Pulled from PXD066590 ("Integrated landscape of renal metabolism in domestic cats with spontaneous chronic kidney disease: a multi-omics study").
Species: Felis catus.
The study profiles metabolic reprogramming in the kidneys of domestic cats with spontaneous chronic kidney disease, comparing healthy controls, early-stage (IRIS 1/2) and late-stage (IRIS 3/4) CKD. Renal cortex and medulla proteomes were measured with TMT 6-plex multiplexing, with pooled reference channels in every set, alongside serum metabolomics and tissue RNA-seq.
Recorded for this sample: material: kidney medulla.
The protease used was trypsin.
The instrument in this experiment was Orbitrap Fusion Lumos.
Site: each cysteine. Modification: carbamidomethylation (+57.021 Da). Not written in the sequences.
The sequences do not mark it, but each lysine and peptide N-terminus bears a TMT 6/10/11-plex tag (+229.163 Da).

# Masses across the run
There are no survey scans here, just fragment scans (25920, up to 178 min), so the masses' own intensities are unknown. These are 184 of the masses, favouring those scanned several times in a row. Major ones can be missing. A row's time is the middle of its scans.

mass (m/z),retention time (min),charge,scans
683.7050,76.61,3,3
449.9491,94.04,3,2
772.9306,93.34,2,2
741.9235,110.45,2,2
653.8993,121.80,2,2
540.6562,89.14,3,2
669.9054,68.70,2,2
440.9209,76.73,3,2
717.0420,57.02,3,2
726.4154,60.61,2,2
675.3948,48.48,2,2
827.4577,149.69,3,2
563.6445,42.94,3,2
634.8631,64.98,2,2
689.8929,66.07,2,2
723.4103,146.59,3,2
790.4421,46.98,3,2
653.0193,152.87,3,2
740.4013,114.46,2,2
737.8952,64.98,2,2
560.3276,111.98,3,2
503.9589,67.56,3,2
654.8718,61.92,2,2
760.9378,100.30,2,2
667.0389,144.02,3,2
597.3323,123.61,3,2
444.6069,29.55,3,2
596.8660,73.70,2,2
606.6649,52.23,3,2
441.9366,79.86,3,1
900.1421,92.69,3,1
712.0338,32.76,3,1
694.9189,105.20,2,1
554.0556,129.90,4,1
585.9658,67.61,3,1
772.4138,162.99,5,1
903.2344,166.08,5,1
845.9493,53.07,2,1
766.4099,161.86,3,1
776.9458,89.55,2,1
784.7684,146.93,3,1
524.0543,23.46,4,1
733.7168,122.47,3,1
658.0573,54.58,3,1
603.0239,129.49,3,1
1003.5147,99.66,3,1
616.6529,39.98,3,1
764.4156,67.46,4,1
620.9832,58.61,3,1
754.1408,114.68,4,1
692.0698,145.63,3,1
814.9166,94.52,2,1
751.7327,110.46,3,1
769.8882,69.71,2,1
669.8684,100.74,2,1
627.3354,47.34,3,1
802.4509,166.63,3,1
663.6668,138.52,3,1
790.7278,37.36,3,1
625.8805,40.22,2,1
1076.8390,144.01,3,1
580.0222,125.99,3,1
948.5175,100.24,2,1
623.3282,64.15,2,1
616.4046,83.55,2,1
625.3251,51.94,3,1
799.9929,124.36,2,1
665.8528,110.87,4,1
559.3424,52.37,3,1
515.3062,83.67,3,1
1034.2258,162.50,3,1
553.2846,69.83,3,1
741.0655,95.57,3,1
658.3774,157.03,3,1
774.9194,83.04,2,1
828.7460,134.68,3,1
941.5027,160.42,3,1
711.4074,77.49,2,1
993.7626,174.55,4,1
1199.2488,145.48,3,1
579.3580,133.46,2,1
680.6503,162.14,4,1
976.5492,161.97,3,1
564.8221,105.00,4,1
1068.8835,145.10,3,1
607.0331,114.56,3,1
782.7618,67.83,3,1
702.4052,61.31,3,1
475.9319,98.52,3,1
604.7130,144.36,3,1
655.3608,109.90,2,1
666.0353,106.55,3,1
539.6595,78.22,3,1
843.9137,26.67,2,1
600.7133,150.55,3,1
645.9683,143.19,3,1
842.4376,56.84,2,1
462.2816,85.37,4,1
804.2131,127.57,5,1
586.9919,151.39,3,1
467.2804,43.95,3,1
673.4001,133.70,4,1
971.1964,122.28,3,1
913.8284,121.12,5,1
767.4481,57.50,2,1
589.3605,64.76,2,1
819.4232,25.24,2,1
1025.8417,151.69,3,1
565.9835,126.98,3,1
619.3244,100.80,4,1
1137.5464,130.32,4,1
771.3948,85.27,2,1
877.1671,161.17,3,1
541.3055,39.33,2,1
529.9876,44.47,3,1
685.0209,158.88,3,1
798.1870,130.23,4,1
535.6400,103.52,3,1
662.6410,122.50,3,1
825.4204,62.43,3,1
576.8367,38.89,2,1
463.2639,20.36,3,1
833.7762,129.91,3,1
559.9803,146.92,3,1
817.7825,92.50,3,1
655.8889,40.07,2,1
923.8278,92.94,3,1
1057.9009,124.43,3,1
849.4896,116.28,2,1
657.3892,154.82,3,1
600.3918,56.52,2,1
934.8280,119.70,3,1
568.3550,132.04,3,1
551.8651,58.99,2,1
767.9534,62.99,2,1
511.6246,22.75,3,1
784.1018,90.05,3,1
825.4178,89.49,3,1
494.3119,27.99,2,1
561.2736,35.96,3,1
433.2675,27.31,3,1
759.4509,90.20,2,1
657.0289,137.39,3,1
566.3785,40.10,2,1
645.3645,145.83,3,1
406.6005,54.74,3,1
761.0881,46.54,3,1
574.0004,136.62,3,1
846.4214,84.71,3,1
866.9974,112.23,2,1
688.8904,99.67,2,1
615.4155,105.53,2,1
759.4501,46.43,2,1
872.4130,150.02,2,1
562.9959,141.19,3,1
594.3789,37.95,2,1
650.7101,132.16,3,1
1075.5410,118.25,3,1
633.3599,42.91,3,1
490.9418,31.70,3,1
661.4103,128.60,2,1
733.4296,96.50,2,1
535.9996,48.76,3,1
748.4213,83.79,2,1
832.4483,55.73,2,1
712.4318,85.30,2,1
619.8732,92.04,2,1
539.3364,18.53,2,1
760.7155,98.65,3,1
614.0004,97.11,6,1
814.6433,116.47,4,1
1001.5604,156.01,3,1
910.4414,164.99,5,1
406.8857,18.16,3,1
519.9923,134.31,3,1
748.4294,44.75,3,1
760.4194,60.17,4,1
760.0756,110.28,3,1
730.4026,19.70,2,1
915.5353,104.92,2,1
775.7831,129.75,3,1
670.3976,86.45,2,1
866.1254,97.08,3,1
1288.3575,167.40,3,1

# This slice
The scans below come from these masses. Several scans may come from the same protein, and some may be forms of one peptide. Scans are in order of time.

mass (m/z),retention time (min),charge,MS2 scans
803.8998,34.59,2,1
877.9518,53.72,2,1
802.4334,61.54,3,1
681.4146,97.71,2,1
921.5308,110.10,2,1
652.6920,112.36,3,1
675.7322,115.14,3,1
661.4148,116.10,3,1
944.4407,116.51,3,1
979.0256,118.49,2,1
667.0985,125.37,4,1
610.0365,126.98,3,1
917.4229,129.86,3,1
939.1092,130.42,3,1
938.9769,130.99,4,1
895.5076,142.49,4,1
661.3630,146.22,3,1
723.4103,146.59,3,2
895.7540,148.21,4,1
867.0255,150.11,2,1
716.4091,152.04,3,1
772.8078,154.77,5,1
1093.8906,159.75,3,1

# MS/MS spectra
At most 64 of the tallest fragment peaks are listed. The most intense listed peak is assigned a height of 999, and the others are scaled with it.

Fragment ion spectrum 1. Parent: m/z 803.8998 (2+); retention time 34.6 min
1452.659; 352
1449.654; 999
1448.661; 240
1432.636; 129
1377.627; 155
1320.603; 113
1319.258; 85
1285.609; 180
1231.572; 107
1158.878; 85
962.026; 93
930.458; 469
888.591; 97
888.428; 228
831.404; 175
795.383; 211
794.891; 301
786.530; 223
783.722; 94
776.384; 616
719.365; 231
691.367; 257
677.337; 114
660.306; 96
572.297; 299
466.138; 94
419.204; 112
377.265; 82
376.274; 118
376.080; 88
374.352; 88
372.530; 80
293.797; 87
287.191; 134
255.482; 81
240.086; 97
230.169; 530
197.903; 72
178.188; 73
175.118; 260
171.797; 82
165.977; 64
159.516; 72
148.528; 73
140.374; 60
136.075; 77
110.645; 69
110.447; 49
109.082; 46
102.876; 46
Leading candidate: GGGGNFGPGPGSNFR (99%)
Source protein: Heterogeneous nuclear ribonucleoproteins A2/B1 (HNRNPA2B1, A0ABI7XMU6)
Fragment annotation:
y1	175.118
tag ion	230.169
b1	287.191
y3-NH3	419.204
b5	572.297
y6-NH3	660.306
y6	677.337
a6	691.367
b6	719.365
b7	776.384
parent-H2O^2	794.891
parent-NH3^2	795.383
y8	831.404
y9	888.428
b9	930.458
b13	1285.609
y14	1320.603

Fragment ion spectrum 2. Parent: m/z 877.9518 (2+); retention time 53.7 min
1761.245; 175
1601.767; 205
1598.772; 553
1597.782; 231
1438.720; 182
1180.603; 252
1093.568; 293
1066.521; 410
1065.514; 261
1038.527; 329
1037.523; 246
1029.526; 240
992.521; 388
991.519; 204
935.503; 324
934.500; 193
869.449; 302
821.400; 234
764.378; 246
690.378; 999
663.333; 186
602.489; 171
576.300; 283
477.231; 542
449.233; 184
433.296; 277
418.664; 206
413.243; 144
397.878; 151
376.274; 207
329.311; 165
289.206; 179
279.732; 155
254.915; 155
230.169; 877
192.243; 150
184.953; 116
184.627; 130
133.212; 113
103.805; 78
Leading candidate: SCVSTGPFPCGK (99%)
Source protein: Coagulation factor X (F10, A0ABI7Y8P5)
Fragment annotation:
tag ion	230.169
a1	289.206
y1	376.274
y2	433.296
a2	449.233
b2	477.231
b3	576.300
b4	663.333
y4	690.378
b5	764.378
b6	821.400
y6	934.500
y7	991.519
a8	1037.523
b8	1065.514

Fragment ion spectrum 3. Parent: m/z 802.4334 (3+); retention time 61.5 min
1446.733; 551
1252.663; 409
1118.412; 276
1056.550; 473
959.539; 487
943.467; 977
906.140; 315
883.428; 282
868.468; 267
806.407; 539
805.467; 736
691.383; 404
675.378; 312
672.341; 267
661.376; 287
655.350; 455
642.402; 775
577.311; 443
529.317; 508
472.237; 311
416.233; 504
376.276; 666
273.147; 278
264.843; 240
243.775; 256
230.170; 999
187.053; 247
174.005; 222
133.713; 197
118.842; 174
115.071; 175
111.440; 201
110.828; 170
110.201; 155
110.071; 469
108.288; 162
Leading candidate: ADIIYPGHGPVIHN(deam)AEDK (99%)
Source protein: Endoribonuclease LACTB2 (LACTB2, A0ABI7W6Y1)
Fragment annotation:
Imm-H	110.071
tag ion	230.170
y1	376.276
b2	416.233
y6^2	472.237
b3	529.317
b9^2	577.311
b4	642.402
y10^2	655.350
b11^2	675.378
y4	691.383
b5	805.467
y5	806.407
y6	943.467
b7	959.539
y7	1056.550
y9	1252.663

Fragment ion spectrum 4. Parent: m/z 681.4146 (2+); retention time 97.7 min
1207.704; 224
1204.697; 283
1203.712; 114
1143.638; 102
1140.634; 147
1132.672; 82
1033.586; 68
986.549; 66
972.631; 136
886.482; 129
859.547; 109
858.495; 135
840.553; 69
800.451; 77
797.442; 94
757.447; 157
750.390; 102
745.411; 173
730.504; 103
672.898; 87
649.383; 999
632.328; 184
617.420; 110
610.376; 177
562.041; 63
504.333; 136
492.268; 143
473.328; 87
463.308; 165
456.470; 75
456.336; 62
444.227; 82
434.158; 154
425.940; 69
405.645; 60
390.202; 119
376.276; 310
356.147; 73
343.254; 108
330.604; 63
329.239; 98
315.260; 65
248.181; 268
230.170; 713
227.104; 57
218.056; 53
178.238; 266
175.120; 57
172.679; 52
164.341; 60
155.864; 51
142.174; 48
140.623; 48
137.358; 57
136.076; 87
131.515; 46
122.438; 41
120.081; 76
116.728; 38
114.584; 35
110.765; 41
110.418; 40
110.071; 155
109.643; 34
Leading candidate: CLELLQK (80%); ICELLQK (5%)
Source protein: Thiamin pyrophosphokinase thiamin-binding domain-containing protein (TPK1, A0ABI7Y128), if the peptide is right
Fragment annotation, taking the likeliest candidate:
tag ion	230.170
y1	376.276
b1	390.202
y2	504.333
y3	617.420
b3	632.328
parent-NH3^2	672.898
y4	730.504
b4	745.411
b5	858.495
y5	859.547
y6	972.631
b6	986.549

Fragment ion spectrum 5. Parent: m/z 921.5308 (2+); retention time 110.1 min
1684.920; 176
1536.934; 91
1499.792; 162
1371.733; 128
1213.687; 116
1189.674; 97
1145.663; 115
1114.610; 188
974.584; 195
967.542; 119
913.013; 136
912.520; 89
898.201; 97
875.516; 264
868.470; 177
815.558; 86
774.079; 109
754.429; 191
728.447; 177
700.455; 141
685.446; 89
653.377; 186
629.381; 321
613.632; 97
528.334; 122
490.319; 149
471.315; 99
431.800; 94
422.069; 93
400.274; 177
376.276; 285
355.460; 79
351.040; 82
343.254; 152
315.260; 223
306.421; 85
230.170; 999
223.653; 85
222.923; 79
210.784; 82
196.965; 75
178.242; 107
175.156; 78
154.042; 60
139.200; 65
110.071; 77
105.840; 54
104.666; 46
Leading candidate: LGAGTVFVNTYNK (99%)
Source protein: 10-formyltetrahydrofolate dehydrogenase (ALDH1L1, A0ABI7XFW3)
Fragment annotation:
tag ion	230.170
a1	315.260
b1	343.254
y1	376.276
b2	400.274
b3	471.315
y2	490.319
b4	528.334
b5	629.381
y3	653.377
a6	700.455
b6	728.447
y4	754.429
y5	868.470
b7	875.516
parent-H2O^2	912.520
parent-NH3^2	913.013
y6	967.542
b8	974.584
y7	1114.610
b10	1189.674
y8	1213.687
y10	1371.733
y12	1499.792

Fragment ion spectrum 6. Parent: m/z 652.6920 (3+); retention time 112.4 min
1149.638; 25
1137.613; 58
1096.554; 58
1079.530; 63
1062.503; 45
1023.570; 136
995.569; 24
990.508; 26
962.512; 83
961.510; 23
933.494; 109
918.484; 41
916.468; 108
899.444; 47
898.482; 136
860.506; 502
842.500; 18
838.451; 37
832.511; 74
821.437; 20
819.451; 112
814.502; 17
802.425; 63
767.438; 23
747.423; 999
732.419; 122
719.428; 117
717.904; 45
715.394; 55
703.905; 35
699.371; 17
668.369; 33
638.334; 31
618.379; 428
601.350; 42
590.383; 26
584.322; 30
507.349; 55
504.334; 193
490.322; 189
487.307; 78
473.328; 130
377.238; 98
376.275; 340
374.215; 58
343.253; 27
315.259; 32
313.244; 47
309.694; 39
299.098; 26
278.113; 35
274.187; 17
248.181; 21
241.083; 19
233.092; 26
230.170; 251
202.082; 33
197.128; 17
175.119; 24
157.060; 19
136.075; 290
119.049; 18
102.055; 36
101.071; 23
Leading candidate: FLQEIYNSNNQK (99%)
Source protein: Fibrinogen C-terminal domain-containing protein (FGG, A0ABI7YZQ5)
Fragment annotation:
Imm-Q	101.071
Imm-E	102.055
Imm-Y	136.075
int(NS)	202.082
tag ion	230.170
int(YN)	278.113
y3^2	309.694
y1	376.275
b1	377.238
y2-NH3	487.307
b2	490.322
y2	504.334
a3	590.383
b3-NH3	601.350
b3	618.379
y4-NH3	715.394
a4	719.428
y4	732.419
b4	747.423
y5-NH3	802.425
y5	819.451
a5	832.511
b5-H2O	842.500
b5	860.506
y6-NH3	916.468
y6	933.494
a6	995.569
b6	1023.570
y7-NH3	1079.530
y7	1096.554
b7	1137.613

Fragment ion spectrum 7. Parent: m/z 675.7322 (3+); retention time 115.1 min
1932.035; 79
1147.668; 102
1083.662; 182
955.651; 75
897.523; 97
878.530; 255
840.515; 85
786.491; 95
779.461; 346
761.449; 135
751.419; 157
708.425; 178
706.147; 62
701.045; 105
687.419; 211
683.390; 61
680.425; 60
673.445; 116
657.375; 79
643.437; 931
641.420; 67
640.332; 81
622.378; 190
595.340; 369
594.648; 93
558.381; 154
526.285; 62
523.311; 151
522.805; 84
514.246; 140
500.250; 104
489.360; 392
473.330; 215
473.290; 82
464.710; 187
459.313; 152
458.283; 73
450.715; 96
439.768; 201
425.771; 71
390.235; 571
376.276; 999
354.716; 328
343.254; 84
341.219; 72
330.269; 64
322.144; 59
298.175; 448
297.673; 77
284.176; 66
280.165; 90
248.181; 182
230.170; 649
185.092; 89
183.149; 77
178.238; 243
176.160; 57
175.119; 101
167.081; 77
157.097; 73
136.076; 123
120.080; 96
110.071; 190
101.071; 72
Leading candidate: EVHLAVPSLVEVM(ox)K (99%)
Source protein: Ig-like domain-containing protein (BCAM, A0ABI7Y6U1)
Fragment annotation:
Imm-H	110.071
int(PS-CO)	157.097
int(PS-H2O)	167.081
int(PS)	185.092
tag ion	230.170
b3^2	298.175
b4^2	354.716
y1	376.276
b5^2	390.235
b6^2	439.768
b2	458.283
y2-CH4SO	459.313
y6-H2O^2	473.290
b8-H2O^2	522.805
y2	523.311
int(PSLVE)	526.285
y3-CH4SO	558.381
b3	595.340
y3	622.378
a4	680.425
b4	708.425
y4	751.419
b5-H2O	761.449
b5	779.461
y5-CH4SO	786.491
b6	878.530
y8-CH4SO	1083.662
y8	1147.668

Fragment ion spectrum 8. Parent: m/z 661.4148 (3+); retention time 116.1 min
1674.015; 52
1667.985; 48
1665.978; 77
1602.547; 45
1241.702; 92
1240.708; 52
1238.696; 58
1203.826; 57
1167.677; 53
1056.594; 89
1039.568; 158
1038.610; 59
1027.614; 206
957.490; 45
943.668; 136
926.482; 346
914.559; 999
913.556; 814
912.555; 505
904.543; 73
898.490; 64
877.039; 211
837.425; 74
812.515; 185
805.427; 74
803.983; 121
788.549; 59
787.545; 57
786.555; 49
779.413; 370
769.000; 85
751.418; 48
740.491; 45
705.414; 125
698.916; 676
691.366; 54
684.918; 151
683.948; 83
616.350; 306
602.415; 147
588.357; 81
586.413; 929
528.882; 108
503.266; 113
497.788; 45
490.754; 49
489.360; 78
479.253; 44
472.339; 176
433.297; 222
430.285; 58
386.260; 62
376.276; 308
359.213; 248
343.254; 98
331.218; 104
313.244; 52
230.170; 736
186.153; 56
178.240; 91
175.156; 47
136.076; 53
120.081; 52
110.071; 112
Leading candidate: ESGLYFIKPLK (99%)
Source protein: Fibrinogen C-terminal domain-containing protein (FGG, A0ABI7YZQ5)
Fragment annotation:
Imm-F	120.081
Imm-Y	136.076
tag ion	230.170
a1	331.218
b1	359.213
y1	376.276
y4^2	472.339
y2	489.360
b3	503.266
y5^2	528.882
y3	586.413
a4	588.357
y6^2	602.415
b4	616.350
y7^2	683.948
b8^2	698.916
y8^2	740.491
a5	751.418
y9^2	769.000
b5	779.413
b10^2	803.983
y10^2	812.515
a6	898.490
b6	926.482
y4	943.668
b7	1039.568
y6	1203.826

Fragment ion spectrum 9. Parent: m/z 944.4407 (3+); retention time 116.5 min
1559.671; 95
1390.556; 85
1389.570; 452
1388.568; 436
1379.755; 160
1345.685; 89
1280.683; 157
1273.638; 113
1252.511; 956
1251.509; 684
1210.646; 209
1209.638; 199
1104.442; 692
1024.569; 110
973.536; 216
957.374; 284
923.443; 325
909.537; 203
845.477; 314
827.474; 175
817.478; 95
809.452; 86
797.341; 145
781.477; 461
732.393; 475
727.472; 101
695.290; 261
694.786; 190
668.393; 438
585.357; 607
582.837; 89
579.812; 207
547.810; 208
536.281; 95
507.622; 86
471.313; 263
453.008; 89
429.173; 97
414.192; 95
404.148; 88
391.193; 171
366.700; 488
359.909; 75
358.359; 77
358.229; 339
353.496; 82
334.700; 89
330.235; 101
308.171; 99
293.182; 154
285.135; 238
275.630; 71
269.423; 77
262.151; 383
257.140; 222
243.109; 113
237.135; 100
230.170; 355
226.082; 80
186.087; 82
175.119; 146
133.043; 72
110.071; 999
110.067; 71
Leading candidate: QLNM(ox)IQNADAVHFFCNYEESR (99%)
Source protein: 4-aminobutyrate aminotransferase, mitochondrial (ABAT, A0ABI7WQ92)
Fragment annotation:
Imm-H	110.071
Imm-C(cam)	133.043
y1	175.119
int(NA)	186.087
tag ion	230.170
int(VH)	237.135
int(QN)	243.109
int(HF-CO)	257.140
y2	262.151
int(HF)	285.135
int(AVH)	308.171
a1	330.235
b1	358.229
y3	391.193
int(QNAD)	429.173
b2	471.313
b3	585.357
b4-CH4SO	668.393
y10^2	694.786
y10^2 iso1	695.290
b4	732.393
b5-CH4SO	781.477
y6	797.341
a5	817.478
b5	845.477
b6-CH4SO	909.537
y7	957.374
b6	973.536
y8	1104.442
b9-CH4SO	1209.638
b9-CH4SO iso1	1210.646
y9	1251.509
y9 iso1	1252.511
b9	1273.638
b10-CH4SO	1280.683
b11-CH4SO	1379.755
y10	1388.568
y10 iso1	1389.570

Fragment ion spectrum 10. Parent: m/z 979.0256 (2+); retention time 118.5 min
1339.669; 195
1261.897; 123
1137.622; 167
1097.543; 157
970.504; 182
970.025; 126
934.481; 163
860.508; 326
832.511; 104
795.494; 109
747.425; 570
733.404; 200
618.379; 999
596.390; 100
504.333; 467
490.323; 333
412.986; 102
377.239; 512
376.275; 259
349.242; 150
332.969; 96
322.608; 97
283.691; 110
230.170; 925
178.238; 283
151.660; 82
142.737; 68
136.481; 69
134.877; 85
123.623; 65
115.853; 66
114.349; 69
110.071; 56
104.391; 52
Against scan 6, the neutral mass is about 0.98 Da heavier. The peaks in common include that scan's b1, b2, b3, b4, b5, b7, y1 and y2. Moved by the same mass: that scan's y4 to 733.404, y6 to 934.481, y7 to 1097.543.
Leading candidate: FLQEIYNSNN(deam)QK (85%); FLQEIYNSN(deam)NQK (15%)
Source protein: Fibrinogen C-terminal domain-containing protein (FGG, A0ABI7YZQ5)
Fragment annotation, taking the likeliest candidate:
tag ion	230.170
a1	349.242
y1	376.275
b1	377.239
b2	490.323
y2	504.333
b3	618.379
y4	733.404
b4	747.425
a5	832.511
b5	860.508
y6	934.481
parent-H2O^2	970.025
parent-NH3^2	970.504
y7	1097.543
b7	1137.622
y9	1339.669

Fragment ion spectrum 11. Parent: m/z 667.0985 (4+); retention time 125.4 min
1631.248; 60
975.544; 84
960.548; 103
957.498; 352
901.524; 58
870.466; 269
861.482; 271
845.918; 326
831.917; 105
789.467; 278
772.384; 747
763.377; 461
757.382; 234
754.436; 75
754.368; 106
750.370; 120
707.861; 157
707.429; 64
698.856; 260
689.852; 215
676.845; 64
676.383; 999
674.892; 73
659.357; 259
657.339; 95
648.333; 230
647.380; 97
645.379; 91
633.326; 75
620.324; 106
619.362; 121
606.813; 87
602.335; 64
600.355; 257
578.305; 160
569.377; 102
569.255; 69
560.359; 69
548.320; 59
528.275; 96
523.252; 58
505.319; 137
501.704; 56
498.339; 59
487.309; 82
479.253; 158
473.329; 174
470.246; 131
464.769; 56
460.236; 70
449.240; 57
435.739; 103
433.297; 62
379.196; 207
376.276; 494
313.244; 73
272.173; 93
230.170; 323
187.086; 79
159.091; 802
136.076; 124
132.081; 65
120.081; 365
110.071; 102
Leading candidate: EGFGHLSPTGTTEFWLGNEK (99%)
Source protein: Fibrinogen C-terminal domain-containing protein (FGG, A0ABI7YZQ5)
Fragment annotation:
Imm-H	110.071
Imm-F	120.081
Imm-W	159.091
tag ion	230.170
y1	376.276
b5^2	379.196
b6^2	435.739
b7-H2O^2	470.246
b7^2	479.253
y2-H2O	487.309
y2	505.319
b9^2	578.305
y3-NH3	602.335
b10^2	606.813
y3	619.362
b4	620.324
b11-H2O^2	648.333
b11^2	657.339
y4-NH3	659.357
y4	676.383
b12-H2O^2	698.856
b12^2	707.861
b5	757.382
b13-H2O^2	763.377
b13^2	772.384
y5	789.467
b14^2	845.918
b6	870.466
b7	957.498
y6	975.544

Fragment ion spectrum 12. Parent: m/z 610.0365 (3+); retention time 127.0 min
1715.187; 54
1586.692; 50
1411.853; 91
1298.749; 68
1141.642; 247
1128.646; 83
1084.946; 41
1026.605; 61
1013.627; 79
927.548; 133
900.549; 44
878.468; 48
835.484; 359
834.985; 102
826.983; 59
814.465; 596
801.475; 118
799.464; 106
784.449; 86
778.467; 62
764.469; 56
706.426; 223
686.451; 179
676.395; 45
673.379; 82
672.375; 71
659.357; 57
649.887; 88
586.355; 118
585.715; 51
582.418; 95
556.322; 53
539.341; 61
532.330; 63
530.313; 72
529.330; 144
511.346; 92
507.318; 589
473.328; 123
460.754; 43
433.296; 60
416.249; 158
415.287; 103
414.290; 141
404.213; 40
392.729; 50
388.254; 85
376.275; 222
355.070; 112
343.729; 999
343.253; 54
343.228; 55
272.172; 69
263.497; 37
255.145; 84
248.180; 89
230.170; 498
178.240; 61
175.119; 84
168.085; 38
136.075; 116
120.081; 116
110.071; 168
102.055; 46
Leading candidate: WIGLDLVN(deam)GKPR as its M+1 isotope (90%)
Source protein: T-complex protein 1 subunit alpha (TCP1, A0ABI7Z4U7)
Fragment annotation:
y1	175.119
tag ion	230.170
y2-NH3	255.145
y2	272.172
y4^2	343.729
a1	388.254
y5-NH3^2	392.729
int(GK)	415.287
b1	416.249
y7^2	507.318
b2	529.330
int(N(deam)GK)	530.313
y8-NH3^2	556.322
b3	586.355
y10^2	649.887
y4	686.451
y11^2	706.426
b10^2	778.467
y5-NH3	784.449
y5	801.475
b5	814.465
b11^2	826.983
y6	900.549
b6	927.548
y7	1013.627
b7	1026.605
y8	1128.646
b8	1141.642
y10	1298.749
y11	1411.853

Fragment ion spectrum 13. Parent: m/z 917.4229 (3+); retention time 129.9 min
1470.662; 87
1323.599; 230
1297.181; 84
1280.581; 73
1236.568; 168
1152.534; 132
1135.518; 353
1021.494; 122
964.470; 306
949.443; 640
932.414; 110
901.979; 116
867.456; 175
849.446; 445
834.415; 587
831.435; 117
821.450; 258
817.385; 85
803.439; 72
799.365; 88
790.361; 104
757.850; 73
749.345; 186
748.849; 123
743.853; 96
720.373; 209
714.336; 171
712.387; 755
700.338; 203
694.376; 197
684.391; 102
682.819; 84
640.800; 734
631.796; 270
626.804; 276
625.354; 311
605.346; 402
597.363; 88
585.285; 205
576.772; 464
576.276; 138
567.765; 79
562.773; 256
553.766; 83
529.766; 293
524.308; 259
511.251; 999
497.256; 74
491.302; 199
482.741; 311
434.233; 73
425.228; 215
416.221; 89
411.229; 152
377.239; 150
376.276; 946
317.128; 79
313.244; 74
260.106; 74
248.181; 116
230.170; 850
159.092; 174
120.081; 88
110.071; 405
Leading candidate: FFTSHN(deam)GMQFSTWDNDNDK (99%)
Source protein: Fibrinogen C-terminal domain-containing protein (FGG, A0ABI7YZQ5)
Fragment annotation:
Imm-H	110.071
Imm-F	120.081
Imm-W	159.092
tag ion	230.170
int(MQ)	260.106
int(GMQ)	317.128
y1	376.276
b1	377.239
b5-H2O^2	416.221
b5^2	425.228
b6^2	482.741
y2	491.302
b7^2	511.251
b2	524.308
b8-H2O^2	567.765
b8^2	576.772
a3	597.363
y3	605.346
b3	625.354
b9-H2O^2	631.796
b9^2	640.800
a4	684.391
b4-H2O	694.376
b4	712.387
b10^2	714.336
y4	720.373
b11-H2O^2	748.849
b11-H2O^2 iso1	749.345
b11^2	757.850
b12-H2O^2	799.365
y5-NH3	817.385
a5	821.450
b5-H2O	831.435
y5	834.415
b5	849.446
y6-NH3	932.414
y6	949.443
b6	964.470
b7	1021.494
y7	1135.518
b8	1152.534
y8	1236.568
y9	1323.599
y10	1470.662

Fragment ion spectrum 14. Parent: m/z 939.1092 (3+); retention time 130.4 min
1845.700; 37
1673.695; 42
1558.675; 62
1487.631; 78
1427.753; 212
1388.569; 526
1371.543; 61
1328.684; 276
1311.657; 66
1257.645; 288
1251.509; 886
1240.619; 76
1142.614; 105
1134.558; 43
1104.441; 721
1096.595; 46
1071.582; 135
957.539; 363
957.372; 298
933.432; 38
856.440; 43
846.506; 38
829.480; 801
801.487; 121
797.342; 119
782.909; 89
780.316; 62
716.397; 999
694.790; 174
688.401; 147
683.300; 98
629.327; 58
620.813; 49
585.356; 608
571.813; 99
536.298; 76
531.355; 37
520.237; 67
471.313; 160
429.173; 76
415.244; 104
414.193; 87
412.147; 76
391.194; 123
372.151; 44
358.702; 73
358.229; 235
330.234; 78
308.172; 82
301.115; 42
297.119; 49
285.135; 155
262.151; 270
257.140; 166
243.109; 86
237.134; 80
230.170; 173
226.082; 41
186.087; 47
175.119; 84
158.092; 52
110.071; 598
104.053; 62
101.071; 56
Against scan 9, the neutral mass is about 15.99 Da lighter. The peaks in common include that scan's y2, y3, y6, y7, y8, y9, y10 and y10^2. Moved by the same mass: scan 9's b4 to 716.397, b5 to 829.480, b6 to 957.539, b9 to 1257.645.
Leading candidate: QLNMIQNADAVHFFCNYEESR (99%)
Source protein: 4-aminobutyrate aminotransferase, mitochondrial (ABAT, A0ABI7WQ92)
Fragment annotation:
Imm-Q	101.071
Imm-M	104.053
Imm-H	110.071
y1-NH3	158.092
y1	175.119
int(NA)	186.087
tag ion	230.170
int(VH)	237.134
int(QN)	243.109
int(HF-CO)	257.140
y2	262.151
int(HF)	285.135
int(NAD)	301.115
int(AVH)	308.172
a1	330.234
b1	358.229
int(NADA)	372.151
y3	391.194
int(QNAD)	429.173
b2	471.313
y4	520.237
b3	585.356
y5	683.300
a4	688.401
y10^2	694.790
b4	716.397
y6-NH3	780.316
b12^2	782.909
y6	797.342
a5	801.487
b5	829.480
b13^2	856.440
parent-NH3^3	933.432
y7	957.372
b6	957.539
b7	1071.582
y8	1104.441
b8	1142.614
b9-NH3	1240.619
y9	1251.509
b9	1257.645
b10-NH3	1311.657
b10	1328.684
y10-NH3	1371.543
y10	1388.569
b11	1427.753
y11	1487.631
y12	1558.675
y13	1673.695

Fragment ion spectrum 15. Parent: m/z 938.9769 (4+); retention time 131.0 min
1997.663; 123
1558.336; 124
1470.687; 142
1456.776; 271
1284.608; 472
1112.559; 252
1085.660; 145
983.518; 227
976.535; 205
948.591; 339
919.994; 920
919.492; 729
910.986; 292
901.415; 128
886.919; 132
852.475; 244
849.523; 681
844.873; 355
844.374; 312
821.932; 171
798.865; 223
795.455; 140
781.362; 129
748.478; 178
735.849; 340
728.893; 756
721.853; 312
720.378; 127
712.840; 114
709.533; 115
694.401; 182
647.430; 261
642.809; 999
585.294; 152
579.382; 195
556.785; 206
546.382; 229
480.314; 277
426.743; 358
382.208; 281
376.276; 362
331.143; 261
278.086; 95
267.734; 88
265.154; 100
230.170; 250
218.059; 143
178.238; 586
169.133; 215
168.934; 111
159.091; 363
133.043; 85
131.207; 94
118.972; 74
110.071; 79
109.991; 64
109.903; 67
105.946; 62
Leading candidate: LHVDTGMEGDWCGLIPVGQPCNHVTTTGLK as its M+2 isotope (98%)
Source protein: Thiamin pyrophosphokinase thiamin-binding domain-containing protein (TPK1, A0ABI7Y128)
Fragment annotation:
Imm-H	110.071
Imm-C(cam)	133.043
Imm-W	159.091
int(CG)	218.059
tag ion	230.170
int(CGL)	331.143
y1	376.276
int(PVGQ)	382.208
b6^2	426.743
b2	480.314
y3	546.382
b8^2	556.785
b3	579.382
b9^2	585.294
b10^2	642.809
y4	647.430
b4	694.401
y11-NH3^2	720.378
y11^2	728.893
b11^2	735.849
y5	748.478
b5	795.455
b13^2	844.374
b13^2 iso1	844.873
y6	849.523
b6	852.475
y15-NH3^2	910.986
y15^2	919.492
y15^2 iso1	919.994
y7	948.591
b7	983.518
y8	1085.660
b8	1112.559
b10	1284.608
y11	1456.776
b11	1470.687

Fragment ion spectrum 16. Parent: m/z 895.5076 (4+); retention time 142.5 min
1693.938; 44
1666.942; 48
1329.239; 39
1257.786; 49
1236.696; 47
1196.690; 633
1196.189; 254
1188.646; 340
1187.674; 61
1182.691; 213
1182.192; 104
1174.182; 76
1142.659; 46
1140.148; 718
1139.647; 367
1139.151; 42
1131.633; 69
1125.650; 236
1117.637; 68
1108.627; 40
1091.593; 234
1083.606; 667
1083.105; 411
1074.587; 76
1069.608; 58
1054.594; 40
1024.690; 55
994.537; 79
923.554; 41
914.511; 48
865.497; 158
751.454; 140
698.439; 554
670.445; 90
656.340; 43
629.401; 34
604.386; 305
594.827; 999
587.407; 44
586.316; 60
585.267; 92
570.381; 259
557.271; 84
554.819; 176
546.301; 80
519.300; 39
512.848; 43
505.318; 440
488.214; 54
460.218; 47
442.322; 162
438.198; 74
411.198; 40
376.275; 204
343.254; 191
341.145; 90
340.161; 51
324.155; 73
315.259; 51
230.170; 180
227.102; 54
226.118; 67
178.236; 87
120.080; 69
Leading candidate: LVQQPQNASTFINRPALGILPPENFVEK (99%)
Source protein: 4-aminobutyrate aminotransferase, mitochondrial (ABAT, A0ABI7WQ92)
Fragment annotation:
Imm-F	120.080
int(QP)	226.118
int(PE)	227.102
tag ion	230.170
a1	315.259
int(PPE)	324.155
int(PQN)	340.161
int(PEN)	341.145
b1	343.254
y1	376.275
int(PQNA)	411.198
int(PPEN)	438.198
b2	442.322
int(PENF)	488.214
y2	505.318
y7^2	546.301
b3	570.381
int(PPENF)	585.267
y8-NH3^2	586.316
y8^2	594.827
y3	604.386
a4	670.445
b4	698.439
y4	751.454
y5	865.497
b6	923.554
y6	994.537
b17^2	1054.594
b18^2	1083.105
b18^2 iso1	1083.606
y7	1091.593
b8	1108.627
b19^2	1139.647
b19^2 iso1	1140.148
b20-NH3^2	1187.674
y8	1188.646
b20^2	1196.189
b20^2 iso1	1196.690

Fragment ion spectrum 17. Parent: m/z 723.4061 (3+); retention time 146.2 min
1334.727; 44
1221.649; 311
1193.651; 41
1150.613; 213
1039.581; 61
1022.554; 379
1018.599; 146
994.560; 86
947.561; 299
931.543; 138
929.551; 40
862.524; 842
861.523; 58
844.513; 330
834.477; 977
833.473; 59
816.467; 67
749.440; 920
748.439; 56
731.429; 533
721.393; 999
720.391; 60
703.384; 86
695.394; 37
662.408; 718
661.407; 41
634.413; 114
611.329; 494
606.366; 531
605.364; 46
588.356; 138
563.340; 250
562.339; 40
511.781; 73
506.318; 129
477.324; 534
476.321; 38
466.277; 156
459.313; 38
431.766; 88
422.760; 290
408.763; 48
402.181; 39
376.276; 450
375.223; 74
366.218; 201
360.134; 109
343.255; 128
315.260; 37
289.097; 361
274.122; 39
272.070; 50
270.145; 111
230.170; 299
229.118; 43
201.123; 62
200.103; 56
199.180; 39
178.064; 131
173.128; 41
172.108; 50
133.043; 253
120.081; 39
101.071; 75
Leading candidate: LYGVSLCQAILDETK (99%)
Source protein: Annexin (ANXA1, A0ABI7YAP7)
Fragment annotation:
Imm-Q	101.071
Imm-C(cam)	133.043
int(QA-CO)	172.108
int(SL-CO)	173.128
int(QA)	200.103
int(SL)	201.123
int(LD)	229.118
tag ion	230.170
int(LC)	274.122
int(CQ)	289.097
a1	315.260
b1	343.255
int(CQA)	360.134
y1	376.276
int(LCQ)	402.181
y2-H2O	459.313
y2	477.324
b2	506.318
b3	563.340
y3-H2O	588.356
y3	606.366
a4	634.413
b4	662.408
y4-H2O	703.384
y4	721.393
b5-H2O	731.429
b5	749.440
y5-H2O	816.467
y5	834.477
b6-H2O	844.513
b6	862.524
y6-H2O	929.551
y6	947.561
a7	994.560
y7	1018.599
b7	1022.554
b8	1150.613
a9	1193.651
b9	1221.649
b10	1334.727

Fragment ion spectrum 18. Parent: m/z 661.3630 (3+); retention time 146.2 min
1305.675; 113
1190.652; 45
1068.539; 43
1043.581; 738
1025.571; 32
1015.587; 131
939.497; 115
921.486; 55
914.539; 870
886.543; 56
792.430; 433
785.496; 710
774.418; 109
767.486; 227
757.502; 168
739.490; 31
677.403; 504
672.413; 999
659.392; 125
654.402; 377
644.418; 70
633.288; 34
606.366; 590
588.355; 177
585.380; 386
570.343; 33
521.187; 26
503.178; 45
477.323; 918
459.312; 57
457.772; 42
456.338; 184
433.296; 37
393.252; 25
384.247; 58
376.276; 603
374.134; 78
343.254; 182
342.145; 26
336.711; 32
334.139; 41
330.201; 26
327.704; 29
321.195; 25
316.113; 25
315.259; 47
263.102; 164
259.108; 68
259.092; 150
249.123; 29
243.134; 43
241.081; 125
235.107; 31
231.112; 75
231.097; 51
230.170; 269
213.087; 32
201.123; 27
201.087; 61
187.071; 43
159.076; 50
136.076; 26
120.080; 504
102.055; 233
Leading candidate: LIESIEEFDAETK (99%)
Source protein: 2-amino-3-carboxymuconate-6-semialdehyde decarboxylase (ACMSD, A0ABI7Y5Y0)
Fragment annotation:
Imm-E	102.055
Imm-F	120.080
int(DA-CO)	159.076
int(DA)	187.071
int(AE)	201.087
int(SI)	201.123
int(ET-H2O)	213.087
tag ion	230.170
int(ET)	231.097
int(FD-CO)	235.107
int(EE-H2O)	241.081
int(IE)	243.134
int(EE)	259.092
int(FD)	263.102
a1	315.259
int(DAE)	316.113
y4-H2O^2	330.201
int(FDA)	334.139
b1	343.254
y1	376.276
b2	456.338
y2-H2O	459.312
y2	477.323
int(EEFD)	521.187
b3	585.380
y3-H2O	588.355
y3	606.366
a4	644.418
b4-H2O	654.402
y4-H2O	659.392
b4	672.413
y4	677.403
a5	757.502
b5-H2O	767.486
y5-H2O	774.418
b5	785.496
y5	792.430
a6	886.543
b6	914.539
y6-H2O	921.486
y6	939.497
a7	1015.587
b7-H2O	1025.571
b7	1043.581
y7	1068.539
b8	1190.652
b9	1305.675

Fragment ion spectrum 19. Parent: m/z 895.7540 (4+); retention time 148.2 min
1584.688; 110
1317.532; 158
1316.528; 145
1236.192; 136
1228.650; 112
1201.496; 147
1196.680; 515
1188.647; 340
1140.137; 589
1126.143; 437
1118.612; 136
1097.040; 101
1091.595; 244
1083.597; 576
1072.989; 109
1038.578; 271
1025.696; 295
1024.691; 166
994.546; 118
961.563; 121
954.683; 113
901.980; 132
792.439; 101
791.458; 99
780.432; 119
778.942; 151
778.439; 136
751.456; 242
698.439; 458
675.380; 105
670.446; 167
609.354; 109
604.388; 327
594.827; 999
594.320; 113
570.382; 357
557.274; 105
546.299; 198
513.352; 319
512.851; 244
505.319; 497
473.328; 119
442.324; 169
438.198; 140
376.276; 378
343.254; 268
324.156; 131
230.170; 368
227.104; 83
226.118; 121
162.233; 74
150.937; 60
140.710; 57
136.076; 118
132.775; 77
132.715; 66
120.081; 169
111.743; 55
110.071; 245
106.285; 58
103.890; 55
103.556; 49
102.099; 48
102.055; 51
Relative to scan 16, the neutral mass is about 0.99 Da heavier. Shared peaks include that scan's y2, y3, y4, y6, y7, y7^2, y8 and y8^2. Moved by the same mass, divided by the ion's charge: scan 16's b18^2 to 1083.597, b19^2 to 1140.137, b20^2 to 1196.680.
Leading candidate: LVQQPQN(deam)ASTFINRPALGILPPENFVEK (85%); LVQQPQ(deam)NASTFINRPALGILPPENFVEK (15%)
Source protein: 4-aminobutyrate aminotransferase, mitochondrial (ABAT, A0ABI7WQ92)
Fragment annotation, taking the likeliest candidate:
Imm-E	102.055
Imm-F	120.081
int(QP)	226.118
int(PE)	227.104
tag ion	230.170
int(PPE)	324.156
b1	343.254
y1	376.276
int(PPEN)	438.198
b2	442.324
y2	505.319
y7^2	546.299
b3	570.382
y8^2	594.827
y3	604.388
a4	670.446
b4	698.439
y4	751.456
y6	994.546
b7	1038.578
b18^2	1083.597
y7	1091.595
b19^2	1140.137
y8	1188.647
b20^2	1196.680
y20^2	1236.192

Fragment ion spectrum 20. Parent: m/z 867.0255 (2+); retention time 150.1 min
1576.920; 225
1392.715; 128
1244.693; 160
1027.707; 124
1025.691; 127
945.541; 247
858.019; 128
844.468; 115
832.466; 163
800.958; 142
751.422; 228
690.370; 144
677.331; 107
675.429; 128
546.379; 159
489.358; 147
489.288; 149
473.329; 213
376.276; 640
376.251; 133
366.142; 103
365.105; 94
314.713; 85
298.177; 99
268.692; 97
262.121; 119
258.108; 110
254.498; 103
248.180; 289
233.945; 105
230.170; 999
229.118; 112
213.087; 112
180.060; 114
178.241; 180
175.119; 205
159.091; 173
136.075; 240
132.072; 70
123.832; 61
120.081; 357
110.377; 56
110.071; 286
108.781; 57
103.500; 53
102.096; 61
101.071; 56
Leading candidate: GTTLTEILEGLK (99%)
Source protein: Serpin domain-containing protein (SERPINA3, A0ABI7Y170)
Fragment annotation:
tag ion	230.170
y1	376.276
b3	489.288
y2	489.358
y3	546.379
y4	675.429
b6	832.466
parent-H2O^2	858.019
b7	945.541
b10	1244.693

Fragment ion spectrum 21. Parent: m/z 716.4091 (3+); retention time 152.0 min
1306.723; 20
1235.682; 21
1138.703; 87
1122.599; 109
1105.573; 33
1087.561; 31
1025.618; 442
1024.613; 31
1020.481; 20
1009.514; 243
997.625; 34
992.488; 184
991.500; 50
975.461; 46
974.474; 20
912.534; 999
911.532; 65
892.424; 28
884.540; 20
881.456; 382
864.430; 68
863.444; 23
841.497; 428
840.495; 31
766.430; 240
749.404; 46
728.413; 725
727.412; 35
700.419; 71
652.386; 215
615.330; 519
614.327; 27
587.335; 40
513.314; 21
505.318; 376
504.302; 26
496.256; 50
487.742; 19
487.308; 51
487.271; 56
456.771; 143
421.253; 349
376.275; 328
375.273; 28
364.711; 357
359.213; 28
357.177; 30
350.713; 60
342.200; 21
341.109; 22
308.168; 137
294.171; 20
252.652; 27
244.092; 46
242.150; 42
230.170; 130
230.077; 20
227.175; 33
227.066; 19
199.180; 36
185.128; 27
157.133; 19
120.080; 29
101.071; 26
Leading candidate: EQQILALLQDNFEK (99%)
Source protein: Endoribonuclease LACTB2 (LACTB2, A0ABI7W6Y1)
Fragment annotation:
Imm-Q	101.071
Imm-F	120.080
int(LA-CO)	157.133
int(LA)	185.128
int(IL-CO)	199.180
int(IL)	227.175
int(DN)	230.077
tag ion	230.170
int(QI)	242.150
int(QD)	244.092
int(LQD)	357.177
b1	359.213
y1	376.275
b2	487.271
y2-H2O	487.308
y6-H2O^2	496.256
y2	505.318
a3	587.335
b3	615.330
y3	652.386
a4	700.419
b4	728.413
y4-NH3	749.404
y4	766.430
b5	841.497
y5-H2O	863.444
y5-NH3	864.430
y5	881.456
a6	884.540
b6	912.534
y6-H2O	991.500
y6-NH3	992.488
a7	997.625
y6	1009.514
b7	1025.618
y7-NH3	1105.573
y7	1122.599
b8	1138.703
y8	1235.682
y9	1306.723

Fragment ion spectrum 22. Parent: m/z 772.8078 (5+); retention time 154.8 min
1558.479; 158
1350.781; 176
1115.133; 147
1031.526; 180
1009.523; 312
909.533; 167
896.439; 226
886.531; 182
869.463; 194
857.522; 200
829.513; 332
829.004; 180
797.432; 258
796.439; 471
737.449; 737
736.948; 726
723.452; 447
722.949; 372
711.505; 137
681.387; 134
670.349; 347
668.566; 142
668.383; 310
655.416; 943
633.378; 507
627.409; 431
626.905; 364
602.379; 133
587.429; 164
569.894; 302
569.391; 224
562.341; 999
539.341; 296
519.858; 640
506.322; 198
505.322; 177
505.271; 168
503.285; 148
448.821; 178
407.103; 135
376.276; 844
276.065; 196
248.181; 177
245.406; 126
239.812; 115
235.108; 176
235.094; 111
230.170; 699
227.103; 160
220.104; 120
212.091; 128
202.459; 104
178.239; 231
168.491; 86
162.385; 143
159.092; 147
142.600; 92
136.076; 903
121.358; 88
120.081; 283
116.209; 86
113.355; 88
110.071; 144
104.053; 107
Leading candidate: KPVIAAVN(deam)GYALGGGCELAMMCDIIYAGEK (98%)
Source protein: Enoyl-CoA hydratase, mitochondrial (A0ABI7X9J1)
Fragment annotation:
Imm-M	104.053
Imm-Y	136.076
tag ion	230.170
int(YA)	235.108
int(CD)	276.065
y1	376.276
int(MCD)	407.103
b4^2	448.821
y2	505.322
b6^2	519.858
y3	562.341
b7^2	569.391
b7^2 iso1	569.894
b1	587.429
b8^2	626.905
b8^2 iso1	627.409
y4	633.378
b9^2	655.416
b10^2	736.948
b10^2 iso1	737.449
y5	796.439
b12^2	829.004
b12^2 iso1	829.513
b13^2	857.522
y6	909.533

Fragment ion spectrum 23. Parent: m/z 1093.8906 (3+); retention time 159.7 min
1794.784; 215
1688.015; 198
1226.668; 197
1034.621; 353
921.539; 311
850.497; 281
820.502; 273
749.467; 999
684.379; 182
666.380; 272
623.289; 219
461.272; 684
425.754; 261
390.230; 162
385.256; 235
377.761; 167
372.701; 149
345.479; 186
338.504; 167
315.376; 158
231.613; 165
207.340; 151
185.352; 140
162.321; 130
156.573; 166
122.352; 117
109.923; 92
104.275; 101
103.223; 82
Leading candidate: HEAVLAALFGEEVMEEMSEQAPGPLPLR (90%)
Source protein: Multimerin 2 (MMRN2, A0ABI7WMI4)
Fragment annotation:
y3	385.256
b5^2	390.230
b6^2	425.754
b7^2	461.272
b4	666.380
b11^2	684.379
y7	749.467
y8	820.502
b6	850.497
b7	921.539
b8	1034.621

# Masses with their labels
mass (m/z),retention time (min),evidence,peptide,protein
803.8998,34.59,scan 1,GGGGNFGPGPGSNFR,HNRNPA2B1
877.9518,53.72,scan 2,SCVSTGPFPCGK,F10
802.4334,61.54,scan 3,ADIIYPGHGPVIHN(deam)AEDK,LACTB2
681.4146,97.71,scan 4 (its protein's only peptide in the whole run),CLELLQK (uncertain),"TPK1, if the peptide is right (rests on one peptide)"
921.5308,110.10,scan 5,LGAGTVFVNTYNK,ALDH1L1
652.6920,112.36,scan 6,FLQEIYNSNNQK,FGG
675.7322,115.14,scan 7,EVHLAVPSLVEVM(ox)K,BCAM
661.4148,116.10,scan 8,ESGLYFIKPLK,FGG
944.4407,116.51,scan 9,QLNM(ox)IQNADAVHFFCNYEESR,ABAT
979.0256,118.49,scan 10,FLQEIYNSNN(deam)QK (site uncertain),FGG
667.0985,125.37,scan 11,EGFGHLSPTGTTEFWLGNEK,FGG
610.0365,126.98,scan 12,WIGLDLVN(deam)GKPR as its M+1 isotope,TCP1
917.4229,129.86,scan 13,FFTSHN(deam)GMQFSTWDNDNDK,FGG
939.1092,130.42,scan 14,QLNMIQNADAVHFFCNYEESR,ABAT
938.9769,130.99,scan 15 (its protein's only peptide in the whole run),LHVDTGMEGDWCGLIPVGQPCNHVTTTGLK as its M+2 isotope,TPK1 (rests on one peptide)
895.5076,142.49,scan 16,LVQQPQNASTFINRPALGILPPENFVEK,ABAT
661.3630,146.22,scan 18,LIESIEEFDAETK,ACMSD
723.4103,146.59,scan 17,LYGVSLCQAILDETK,ANXA1
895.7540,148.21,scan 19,LVQQPQN(deam)ASTFINRPALGILPPENFVEK (site uncertain),ABAT
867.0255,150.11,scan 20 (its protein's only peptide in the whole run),GTTLTEILEGLK,SERPINA3 (rests on one peptide)
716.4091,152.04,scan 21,EQQILALLQDNFEK,LACTB2
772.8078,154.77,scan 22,KPVIAAVN(deam)GYALGGGCELAMMCDIIYAGEK,"Enoyl-CoA hydratase, mitochondrial (A0ABI7X9J1)"
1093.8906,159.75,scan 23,HEAVLAALFGEEVMEEMSEQAPGPLPLR,MMRN2

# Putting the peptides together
- Scans 3 and 21: 2 peptides of Endoribonuclease LACTB2 (LACTB2, A0ABI7W6Y1). These scans cover residues 192-209 and 221-234 of its 288 residues.
- Scans 6, 8, 10, 11 and 13: 4 peptides of Fibrinogen C-terminal domain-containing protein (FGG, A0ABI7YZQ5). These scans cover residues 135-146, 200-210, 250-269 and 340-358 of its 448 residues.
- Scans 9, 14, 16 and 19: 2 peptides of 4-aminobutyrate aminotransferase, mitochondrial (ABAT, A0ABI7WQ92). These scans cover residues 61-81 and 115-142 of its 500 residues.